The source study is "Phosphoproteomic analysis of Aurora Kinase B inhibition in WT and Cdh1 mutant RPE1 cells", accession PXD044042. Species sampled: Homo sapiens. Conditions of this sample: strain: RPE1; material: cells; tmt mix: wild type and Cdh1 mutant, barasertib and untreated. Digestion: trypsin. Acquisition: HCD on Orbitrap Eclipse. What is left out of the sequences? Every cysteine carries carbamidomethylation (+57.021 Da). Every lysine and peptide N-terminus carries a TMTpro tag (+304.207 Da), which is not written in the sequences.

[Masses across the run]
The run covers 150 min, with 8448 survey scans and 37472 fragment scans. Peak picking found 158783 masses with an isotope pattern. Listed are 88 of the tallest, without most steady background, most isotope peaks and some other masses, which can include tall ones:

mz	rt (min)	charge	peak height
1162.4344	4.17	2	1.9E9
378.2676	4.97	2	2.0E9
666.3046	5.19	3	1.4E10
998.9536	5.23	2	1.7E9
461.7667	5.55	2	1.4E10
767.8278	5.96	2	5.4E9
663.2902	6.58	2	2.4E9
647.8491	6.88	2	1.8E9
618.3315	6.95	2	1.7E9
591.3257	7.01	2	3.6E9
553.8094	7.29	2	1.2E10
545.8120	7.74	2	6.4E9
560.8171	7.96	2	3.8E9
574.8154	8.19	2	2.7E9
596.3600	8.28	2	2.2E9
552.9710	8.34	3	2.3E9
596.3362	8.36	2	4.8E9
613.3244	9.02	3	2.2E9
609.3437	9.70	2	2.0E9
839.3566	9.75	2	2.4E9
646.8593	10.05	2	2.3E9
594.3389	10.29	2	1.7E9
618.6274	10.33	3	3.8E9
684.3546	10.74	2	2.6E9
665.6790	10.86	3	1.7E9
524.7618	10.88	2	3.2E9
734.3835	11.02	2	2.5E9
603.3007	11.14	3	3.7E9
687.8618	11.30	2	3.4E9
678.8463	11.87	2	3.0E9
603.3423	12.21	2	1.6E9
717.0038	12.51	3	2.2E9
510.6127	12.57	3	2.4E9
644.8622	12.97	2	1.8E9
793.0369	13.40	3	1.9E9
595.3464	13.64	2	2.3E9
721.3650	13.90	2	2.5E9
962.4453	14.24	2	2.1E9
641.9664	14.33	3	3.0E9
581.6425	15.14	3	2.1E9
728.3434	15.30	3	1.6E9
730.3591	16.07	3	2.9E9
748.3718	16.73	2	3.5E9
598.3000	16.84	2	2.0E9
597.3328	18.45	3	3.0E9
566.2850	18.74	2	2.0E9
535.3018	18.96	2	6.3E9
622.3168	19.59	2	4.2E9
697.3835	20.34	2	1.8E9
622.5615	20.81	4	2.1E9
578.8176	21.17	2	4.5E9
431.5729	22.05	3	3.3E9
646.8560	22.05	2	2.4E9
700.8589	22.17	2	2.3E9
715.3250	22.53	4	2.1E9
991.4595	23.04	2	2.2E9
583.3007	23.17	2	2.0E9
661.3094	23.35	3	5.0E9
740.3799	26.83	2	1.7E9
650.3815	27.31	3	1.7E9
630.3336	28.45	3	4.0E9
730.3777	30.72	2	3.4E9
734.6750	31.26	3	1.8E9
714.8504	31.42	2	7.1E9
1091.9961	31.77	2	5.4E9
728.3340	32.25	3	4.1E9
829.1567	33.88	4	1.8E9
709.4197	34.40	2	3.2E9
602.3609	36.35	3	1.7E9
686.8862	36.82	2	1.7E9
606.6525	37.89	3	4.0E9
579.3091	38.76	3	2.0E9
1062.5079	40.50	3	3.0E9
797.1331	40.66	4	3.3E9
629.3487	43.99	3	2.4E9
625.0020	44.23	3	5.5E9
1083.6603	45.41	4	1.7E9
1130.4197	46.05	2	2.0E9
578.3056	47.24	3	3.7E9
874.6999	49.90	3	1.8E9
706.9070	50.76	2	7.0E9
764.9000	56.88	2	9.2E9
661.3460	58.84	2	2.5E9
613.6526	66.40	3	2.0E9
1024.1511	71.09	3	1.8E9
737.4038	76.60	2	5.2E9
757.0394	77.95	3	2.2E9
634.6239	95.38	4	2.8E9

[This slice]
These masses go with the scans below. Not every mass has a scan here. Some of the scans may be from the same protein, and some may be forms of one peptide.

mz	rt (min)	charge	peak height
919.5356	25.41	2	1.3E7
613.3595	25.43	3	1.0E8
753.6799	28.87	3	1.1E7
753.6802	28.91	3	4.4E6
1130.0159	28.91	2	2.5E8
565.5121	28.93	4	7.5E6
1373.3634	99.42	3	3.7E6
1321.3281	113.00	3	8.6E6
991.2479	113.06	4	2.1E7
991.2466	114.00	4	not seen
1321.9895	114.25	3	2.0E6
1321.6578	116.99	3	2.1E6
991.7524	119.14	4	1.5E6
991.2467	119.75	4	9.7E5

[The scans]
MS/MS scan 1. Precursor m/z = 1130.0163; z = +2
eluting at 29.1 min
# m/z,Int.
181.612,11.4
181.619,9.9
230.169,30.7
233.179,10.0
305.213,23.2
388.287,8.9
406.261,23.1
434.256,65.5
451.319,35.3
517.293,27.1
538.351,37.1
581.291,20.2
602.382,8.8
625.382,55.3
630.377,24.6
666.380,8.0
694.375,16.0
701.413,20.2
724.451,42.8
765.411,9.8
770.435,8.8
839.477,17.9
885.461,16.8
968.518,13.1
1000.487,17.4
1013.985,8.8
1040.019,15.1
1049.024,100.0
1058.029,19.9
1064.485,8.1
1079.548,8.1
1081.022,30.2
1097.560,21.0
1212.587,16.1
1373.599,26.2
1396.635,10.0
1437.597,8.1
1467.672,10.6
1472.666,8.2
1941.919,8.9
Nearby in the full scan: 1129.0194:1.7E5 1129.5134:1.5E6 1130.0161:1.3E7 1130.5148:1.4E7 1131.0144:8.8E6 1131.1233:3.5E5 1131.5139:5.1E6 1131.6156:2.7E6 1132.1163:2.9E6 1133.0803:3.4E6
Proposed sequence: EM(ox)LAS(ph)DDEEDVSSK
Confidence in the match: 0.99
Interpreted peaks:
intact tag	305.213
a1	406.261
b1	434.256
y1	451.319
b2-CH4SO	517.293
y2	538.351
b2	581.291
y3	625.382
b3-CH4SO	630.377
a3	666.380
b3	694.375
b4-CH4SO	701.413
y4	724.451
b4	765.411
y5	839.477
y6	968.518
b7-H3PO4	1064.485
y7-H2O	1079.548
prec-H3PO4++	1081.022
y7	1097.560
y8	1212.587
y10-H3PO4	1396.635
b10-H3PO4	1437.597
y11-H3PO4	1467.672

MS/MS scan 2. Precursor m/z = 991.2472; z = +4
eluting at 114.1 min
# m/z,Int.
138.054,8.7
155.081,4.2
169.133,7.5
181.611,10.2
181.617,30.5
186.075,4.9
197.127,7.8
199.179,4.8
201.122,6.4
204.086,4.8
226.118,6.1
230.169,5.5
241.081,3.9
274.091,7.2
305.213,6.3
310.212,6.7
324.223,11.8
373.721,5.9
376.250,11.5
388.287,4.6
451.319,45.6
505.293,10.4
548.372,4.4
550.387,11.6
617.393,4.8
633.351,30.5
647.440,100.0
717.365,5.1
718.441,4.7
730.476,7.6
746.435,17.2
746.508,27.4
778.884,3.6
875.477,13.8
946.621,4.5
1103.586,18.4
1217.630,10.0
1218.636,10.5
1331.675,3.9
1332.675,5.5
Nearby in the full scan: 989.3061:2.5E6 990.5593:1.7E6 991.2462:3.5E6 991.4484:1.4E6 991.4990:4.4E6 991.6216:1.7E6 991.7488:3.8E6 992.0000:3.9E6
Proposed sequence: AEQIEDINNTGTESASEEGDDS(ph)LLITVVPVK
Confidence in the match: 0.20
Competing matches: AEQIEDINNTGTESAS(ph)EEGDDSLLITVVPVK, 0.20; AEQIEDINNTGTES(ph)ASEEGDDSLLITVVPVK, 0.20; AEQIEDINNT(ph)GTESASEEGDDSLLITVVPVK, 0.15; something else, 0.25
Interpreted peaks, taking the likeliest candidate:
int. VP-CO	169.133
int. VP	197.127
int. TV	201.122
intact tag	305.213
y3++	324.223
b1	376.250
y1	451.319
b2	505.293
y2	550.387
b3	633.351
y3	647.440
a4	718.441
b4	746.435
y4	746.508
b5	875.477
y6	946.621
b7	1103.586
b8	1217.630
b8 13C	1218.636
b9	1331.675
b9 13C	1332.675

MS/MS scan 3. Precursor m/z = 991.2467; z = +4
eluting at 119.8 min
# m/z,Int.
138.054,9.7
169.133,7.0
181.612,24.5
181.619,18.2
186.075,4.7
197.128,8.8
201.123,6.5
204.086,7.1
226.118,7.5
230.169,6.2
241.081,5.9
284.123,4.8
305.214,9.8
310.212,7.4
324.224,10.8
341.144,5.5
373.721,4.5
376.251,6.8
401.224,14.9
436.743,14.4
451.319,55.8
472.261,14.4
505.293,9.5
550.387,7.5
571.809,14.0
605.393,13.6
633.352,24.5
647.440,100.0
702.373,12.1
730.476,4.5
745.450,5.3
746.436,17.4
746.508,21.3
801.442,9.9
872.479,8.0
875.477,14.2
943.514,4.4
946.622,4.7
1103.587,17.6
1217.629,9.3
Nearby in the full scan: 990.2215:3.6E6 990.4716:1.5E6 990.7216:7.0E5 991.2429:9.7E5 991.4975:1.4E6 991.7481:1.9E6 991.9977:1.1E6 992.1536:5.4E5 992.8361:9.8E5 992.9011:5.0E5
Proposed sequence: AEQIEDINNTGTESASEEGDDS(ph)LLITVVPVK
Confidence in the match: 0.20
Competing matches: AEQIEDINNTGTESAS(ph)EEGDDSLLITVVPVK, 0.20; AEQIEDINNTGTES(ph)ASEEGDDSLLITVVPVK, 0.20; AEQIEDINNT(ph)GTESASEEGDDSLLITVVPVK, 0.15; something else, 0.25
Interpreted peaks, taking the likeliest candidate:
int. VP-CO	169.133
int. VP	197.128
int. TV	201.123
intact tag	305.214
y3++	324.224
b1	376.251
y1	451.319
b2	505.293
y2	550.387
b3	633.352
y3	647.440
b4	746.436
y4	746.508
b5	875.477
y6	946.622
b7	1103.587
b8	1217.629

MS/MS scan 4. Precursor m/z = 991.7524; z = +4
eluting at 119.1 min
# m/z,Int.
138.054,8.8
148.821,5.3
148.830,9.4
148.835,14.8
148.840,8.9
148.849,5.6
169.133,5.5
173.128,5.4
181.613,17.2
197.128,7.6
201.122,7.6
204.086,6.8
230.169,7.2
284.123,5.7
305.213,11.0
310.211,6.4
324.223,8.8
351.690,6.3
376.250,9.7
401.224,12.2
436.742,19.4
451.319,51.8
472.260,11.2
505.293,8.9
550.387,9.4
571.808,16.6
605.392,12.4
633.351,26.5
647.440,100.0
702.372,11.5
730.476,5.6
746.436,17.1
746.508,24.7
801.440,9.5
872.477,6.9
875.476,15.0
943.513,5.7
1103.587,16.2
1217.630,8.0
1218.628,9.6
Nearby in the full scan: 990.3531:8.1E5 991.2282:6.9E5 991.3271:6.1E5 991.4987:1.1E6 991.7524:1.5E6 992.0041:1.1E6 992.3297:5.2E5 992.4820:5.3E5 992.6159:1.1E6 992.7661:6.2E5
Proposed sequence: AEQIEDINNTGTESASEEGDDSLLIT(ph)VVPVK via the M+2 peak
Confidence in the match: 0.25
Competing matches: AEQIEDINNTGTESASEEGDDS(ph)LLITVVPVK via the M+2 peak, 0.15; AEQIEDINNTGTESAS(ph)EEGDDSLLITVVPVK via the M+2 peak, 0.15; AEQIEDINNTGTES(ph)ASEEGDDSLLITVVPVK via the M+2 peak, 0.15; something else, 0.30
Interpreted peaks, taking the likeliest candidate:
int. VP-CO	169.133
int. SL-CO	173.128
int. VP	197.128
int. SL	201.122
intact tag	305.213
y3++	324.223
b1	376.250
y1	451.319
b2	505.293
y2	550.387
b3	633.351
y3	647.440
b4	746.436
y4	746.508
b5	875.476
b7	1103.587
b8	1217.630
b8 13C	1218.628

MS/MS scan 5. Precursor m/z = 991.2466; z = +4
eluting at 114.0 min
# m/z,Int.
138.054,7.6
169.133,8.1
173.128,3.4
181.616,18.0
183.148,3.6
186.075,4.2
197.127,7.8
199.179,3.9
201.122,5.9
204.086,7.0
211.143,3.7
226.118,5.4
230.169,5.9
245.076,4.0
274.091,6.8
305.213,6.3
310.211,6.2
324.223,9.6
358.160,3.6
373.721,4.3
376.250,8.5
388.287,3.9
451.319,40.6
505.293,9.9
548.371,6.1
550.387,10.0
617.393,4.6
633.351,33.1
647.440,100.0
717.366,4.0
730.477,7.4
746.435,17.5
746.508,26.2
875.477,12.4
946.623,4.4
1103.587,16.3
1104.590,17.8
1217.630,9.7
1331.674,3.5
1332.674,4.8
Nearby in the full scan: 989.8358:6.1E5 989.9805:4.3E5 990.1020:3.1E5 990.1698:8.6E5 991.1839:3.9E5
Proposed sequence: AEQIEDINNTGTESASEEGDDS(ph)LLITVVPVK
Confidence in the match: 0.20
Competing matches: AEQIEDINNTGTESAS(ph)EEGDDSLLITVVPVK, 0.20; AEQIEDINNTGTES(ph)ASEEGDDSLLITVVPVK, 0.20; AEQIEDINNT(ph)GTESASEEGDDSLLITVVPVK, 0.15; something else, 0.25
Interpreted peaks, taking the likeliest candidate:
int. VP-CO	169.133
int. TV-CO	173.128
int. VP	197.127
int. TV	201.122
int. ED	245.076
intact tag	305.213
y3++	324.223
int. IED	358.160
b1	376.250
y1	451.319
b2	505.293
y2	550.387
b3	633.351
y3	647.440
b4	746.435
y4	746.508
b5	875.477
y6	946.623
b7	1103.587
b7 13C	1104.590
b8	1217.630
b9	1331.674
b9 13C	1332.674

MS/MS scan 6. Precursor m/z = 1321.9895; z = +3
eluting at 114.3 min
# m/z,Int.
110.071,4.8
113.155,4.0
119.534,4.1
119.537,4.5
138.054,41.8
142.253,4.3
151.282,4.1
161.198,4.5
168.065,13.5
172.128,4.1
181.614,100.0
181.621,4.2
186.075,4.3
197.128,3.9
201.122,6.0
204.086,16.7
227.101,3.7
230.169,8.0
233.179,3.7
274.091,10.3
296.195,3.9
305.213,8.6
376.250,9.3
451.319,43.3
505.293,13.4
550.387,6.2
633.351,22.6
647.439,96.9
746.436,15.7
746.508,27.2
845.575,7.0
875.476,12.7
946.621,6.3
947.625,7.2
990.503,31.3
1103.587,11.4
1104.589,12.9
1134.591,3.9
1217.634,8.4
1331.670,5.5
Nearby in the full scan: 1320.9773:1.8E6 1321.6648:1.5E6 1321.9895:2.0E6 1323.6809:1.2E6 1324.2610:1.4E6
Proposed sequence: AEQIEDINNTGTESASEEGDDS(ph)LLITVVPVK via the M+2 peak
Confidence in the match: 0.20
Competing matches: AEQIEDINNTGTESAS(ph)EEGDDSLLITVVPVK via the M+2 peak, 0.15; AEQIEDINNTGTES(ph)ASEEGDDSLLITVVPVK via the M+2 peak, 0.15; AEQIEDINN(deam)T(ph)GTESASEEGDDSLLITVVPVK via the M+1 peak, 0.10; something else, 0.40
Interpreted peaks, taking the likeliest candidate:
int. VP	197.128
int. TV	201.122
int. VVP	296.195
intact tag	305.213
b1	376.250
y1	451.319
b2	505.293
y2	550.387
b3	633.351
y3	647.439
b4	746.436
y4	746.508
y5	845.575
b5	875.476
y6	946.621
y6 13C	947.625
b6	990.503
b7	1103.587
b7 13C	1104.589
b8	1217.634
b9	1331.670

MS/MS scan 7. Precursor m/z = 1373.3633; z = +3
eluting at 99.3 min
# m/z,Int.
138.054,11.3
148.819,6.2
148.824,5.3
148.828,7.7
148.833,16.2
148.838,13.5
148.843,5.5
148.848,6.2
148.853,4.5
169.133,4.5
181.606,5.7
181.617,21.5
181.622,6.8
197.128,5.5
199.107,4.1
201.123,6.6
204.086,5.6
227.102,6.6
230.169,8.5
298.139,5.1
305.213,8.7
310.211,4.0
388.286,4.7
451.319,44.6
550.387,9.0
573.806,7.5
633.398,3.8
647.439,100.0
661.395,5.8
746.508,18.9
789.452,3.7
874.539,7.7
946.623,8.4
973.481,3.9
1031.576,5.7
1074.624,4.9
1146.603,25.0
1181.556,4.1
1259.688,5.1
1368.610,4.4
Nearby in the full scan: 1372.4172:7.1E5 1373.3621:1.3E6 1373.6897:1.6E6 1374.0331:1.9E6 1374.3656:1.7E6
Proposed sequence: RAEQIEDINNTGTESASEEGDDS(ph)LLITVVPVK
Confidence in the match: 0.35
Competing matches: RAEQIEDINNTGTESAS(ph)EEGDDSLLITVVPVK, 0.20; RAEQIEDINNTGTES(ph)ASEEGDDSLLITVVPVK, 0.15; RAEQIEDINNTGT(ph)ESASEEGDDSLLITVVPVK, 0.05; something else, 0.25
Interpreted peaks, taking the likeliest candidate:
int. VP-CO	169.133
int. VP	197.128
int. TV	201.123
intact tag	305.213
y1	451.319
y2	550.387
b7++	573.806
a3	633.398
y3	647.439
b3	661.395
y4	746.508
b4	789.452
y6	946.623
b15-NH3++	973.481
b6	1031.576
b7	1146.603
b19-NH3++	1181.556
b8	1259.688

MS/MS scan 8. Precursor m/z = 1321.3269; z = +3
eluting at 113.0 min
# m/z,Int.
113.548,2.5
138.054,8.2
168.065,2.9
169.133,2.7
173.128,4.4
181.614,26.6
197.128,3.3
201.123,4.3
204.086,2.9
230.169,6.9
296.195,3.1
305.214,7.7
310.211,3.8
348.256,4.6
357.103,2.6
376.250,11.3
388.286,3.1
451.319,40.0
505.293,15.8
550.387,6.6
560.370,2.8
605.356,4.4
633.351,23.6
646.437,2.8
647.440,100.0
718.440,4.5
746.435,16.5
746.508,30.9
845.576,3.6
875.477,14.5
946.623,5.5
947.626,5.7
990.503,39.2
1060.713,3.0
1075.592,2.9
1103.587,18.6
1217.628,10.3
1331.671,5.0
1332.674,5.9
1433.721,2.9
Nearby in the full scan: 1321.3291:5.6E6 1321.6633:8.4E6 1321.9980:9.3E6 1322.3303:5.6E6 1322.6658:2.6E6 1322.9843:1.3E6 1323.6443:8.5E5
Proposed sequence: AEQIEDINNTGTESASEEGDDS(ph)LLITVVPVK
Confidence in the match: 0.30
Competing matches: AEQIEDINNTGTESAS(ph)EEGDDSLLITVVPVK, 0.20; AEQIEDINNTGTES(ph)ASEEGDDSLLITVVPVK, 0.20; AEQIEDINNT(ph)GTESASEEGDDSLLITVVPVK, 0.10; something else, 0.20
Interpreted peaks, taking the likeliest candidate:
int. VP-CO	169.133
int. TV-CO	173.128
int. VP	197.128
int. TV	201.123
int. VVP	296.195
intact tag	305.214
a1	348.256
b1	376.250
y1	451.319
b2	505.293
y2	550.387
a3	605.356
b3	633.351
y3	647.440
a4	718.440
b4	746.435
y4	746.508
y5	845.576
b5	875.477
y6	946.623
y6 13C	947.626
b6	990.503
a7	1075.592
b7	1103.587
b8	1217.628
b9	1331.671
b9 13C	1332.674

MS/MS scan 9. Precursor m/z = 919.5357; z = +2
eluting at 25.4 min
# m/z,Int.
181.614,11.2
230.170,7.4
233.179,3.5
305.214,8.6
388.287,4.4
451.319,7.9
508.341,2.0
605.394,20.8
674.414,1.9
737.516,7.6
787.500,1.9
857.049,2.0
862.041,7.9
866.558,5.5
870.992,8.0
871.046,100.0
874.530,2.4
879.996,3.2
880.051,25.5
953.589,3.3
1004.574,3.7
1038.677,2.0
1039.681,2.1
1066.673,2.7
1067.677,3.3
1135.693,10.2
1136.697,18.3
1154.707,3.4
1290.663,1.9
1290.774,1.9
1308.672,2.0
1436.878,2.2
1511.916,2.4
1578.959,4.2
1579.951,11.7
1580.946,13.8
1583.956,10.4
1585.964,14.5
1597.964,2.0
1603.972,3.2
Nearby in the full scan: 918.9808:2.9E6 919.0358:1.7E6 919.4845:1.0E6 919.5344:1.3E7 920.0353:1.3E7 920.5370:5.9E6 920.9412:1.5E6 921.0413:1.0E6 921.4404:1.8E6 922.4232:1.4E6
Proposed sequence: KESLS(ph)PGK
Confidence in the match: 0.99
Interpreted peaks:
intact tag	305.214
y1	451.319
y2	508.341
y3	605.394
y4-H3PO4	674.414
b1	737.516
y5-H3PO4	787.500
b2	866.558
y6-H3PO4	874.530
b3	953.589
a4	1038.677
a4 13C	1039.681
b4	1066.673
b4 13C	1067.677
b5-H3PO4	1135.693

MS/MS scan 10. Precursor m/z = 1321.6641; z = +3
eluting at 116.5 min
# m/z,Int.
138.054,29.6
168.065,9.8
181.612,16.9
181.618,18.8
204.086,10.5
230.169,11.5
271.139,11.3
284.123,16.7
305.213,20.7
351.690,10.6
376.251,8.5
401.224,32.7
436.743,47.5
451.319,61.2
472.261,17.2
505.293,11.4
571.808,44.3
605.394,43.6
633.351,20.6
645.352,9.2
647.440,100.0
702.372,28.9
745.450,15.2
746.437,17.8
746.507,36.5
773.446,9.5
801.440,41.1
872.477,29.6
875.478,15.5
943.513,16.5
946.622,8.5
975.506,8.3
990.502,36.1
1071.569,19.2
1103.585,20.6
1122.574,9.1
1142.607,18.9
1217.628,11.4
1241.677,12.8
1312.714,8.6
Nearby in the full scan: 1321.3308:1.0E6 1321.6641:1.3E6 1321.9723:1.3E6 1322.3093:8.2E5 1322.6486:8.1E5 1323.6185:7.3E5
Proposed sequence: AEQIEDINNT(ph)GTESASEEGDDSLLITVVPVK via the M+1 peak
Confidence in the match: 0.20
Competing matches: AEQIEDINNTGTESASEEGDDS(ph)LLITVVPVK via the M+1 peak, 0.20; AEQIEDINNTGTES(ph)ASEEGDDSLLITVVPVK via the M+1 peak, 0.20; AEQIEDINNTGTESAS(ph)EEGDDSLLITVVPVK via the M+1 peak, 0.15; something else, 0.25
Interpreted peaks, taking the likeliest candidate:
intact tag	305.213
b1	376.251
y1	451.319
b2	505.293
b3	633.351
y3	647.440
b4	746.437
y4	746.507
b5	875.478
y6	946.622
b6	990.502
b7	1103.585
b8	1217.628

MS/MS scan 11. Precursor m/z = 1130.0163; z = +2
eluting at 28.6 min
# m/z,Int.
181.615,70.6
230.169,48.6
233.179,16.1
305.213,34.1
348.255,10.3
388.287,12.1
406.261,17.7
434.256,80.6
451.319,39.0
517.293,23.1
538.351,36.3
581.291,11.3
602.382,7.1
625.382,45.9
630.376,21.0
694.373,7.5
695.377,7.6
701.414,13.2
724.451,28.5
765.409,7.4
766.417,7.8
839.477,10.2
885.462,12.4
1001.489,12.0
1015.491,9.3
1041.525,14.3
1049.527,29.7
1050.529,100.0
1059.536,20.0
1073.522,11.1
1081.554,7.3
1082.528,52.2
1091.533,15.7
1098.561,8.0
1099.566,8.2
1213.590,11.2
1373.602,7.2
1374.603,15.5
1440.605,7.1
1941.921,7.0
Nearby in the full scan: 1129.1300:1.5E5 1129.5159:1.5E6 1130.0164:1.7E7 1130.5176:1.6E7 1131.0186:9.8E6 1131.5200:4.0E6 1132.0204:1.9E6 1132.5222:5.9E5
Same precursor as scan 1. Recurring here: that scan's b2, b3, b4, y1, y2, y3, y4 and y5.
Proposed sequence: EM(ox)LAS(ph)DDEEDVSSK
Confidence in the match: 0.99
Interpreted peaks:
intact tag	305.213
a1	406.261
b1	434.256
y1	451.319
b2-CH4SO	517.293
y2	538.351
b2	581.291
y3	625.382
b3-CH4SO	630.376
b3	694.373
b4-CH4SO	701.414
y4	724.451
b4	765.409
y5	839.477

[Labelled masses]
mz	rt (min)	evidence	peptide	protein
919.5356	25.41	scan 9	KESLS(ph)PGK	NEXN
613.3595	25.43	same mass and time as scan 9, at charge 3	KESLS(ph)PGK	NEXN
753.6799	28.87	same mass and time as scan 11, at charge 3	EM(ox)LAS(ph)DDEEDVSSK	NEXN
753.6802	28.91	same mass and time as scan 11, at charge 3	EM(ox)LAS(ph)DDEEDVSSK	NEXN
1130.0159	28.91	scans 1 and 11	EM(ox)LAS(ph)DDEEDVSSK	NEXN
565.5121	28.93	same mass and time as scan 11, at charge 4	EM(ox)LAS(ph)DDEEDVSSK	NEXN
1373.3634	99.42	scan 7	RAEQIEDINNTGTESASEEGDDS(ph)LLITVVPVK (only a guess)	NEXN, if the peptide is right
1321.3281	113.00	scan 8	AEQIEDINNTGTESASEEGDDS(ph)LLITVVPVK (site uncertain)	NEXN
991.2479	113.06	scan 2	AEQIEDINNTGTESASEEGDDS(ph)LLITVVPVK (only a guess)	NEXN, if the peptide is right
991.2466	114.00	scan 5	AEQIEDINNTGTESASEEGDDS(ph)LLITVVPVK (only a guess)	NEXN, if the peptide is right
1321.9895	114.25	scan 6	AEQIEDINNTGTESASEEGDDS(ph)LLITVVPVK via the M+2 peak (only a guess)	NEXN, if the peptide is right
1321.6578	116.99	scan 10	AEQIEDINNT(ph)GTESASEEGDDSLLITVVPVK via the M+1 peak (only a guess)	NEXN, if the peptide is right
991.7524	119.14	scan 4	AEQIEDINNTGTESASEEGDDSLLIT(ph)VVPVK via the M+2 peak (only a guess)	NEXN, if the peptide is right
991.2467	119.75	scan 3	AEQIEDINNTGTESASEEGDDS(ph)LLITVVPVK (only a guess)	NEXN, if the peptide is right

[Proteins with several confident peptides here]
- Scans 1, 8, 9 and 11: 3 peptides of Nexilin (NEXN, Q0ZGT2). These scans cover residues 76-89, 147-177 and 239-246 of its 675 residues. Scans 2, 3, 4, 5, 6, 7 and 10 may belong here too.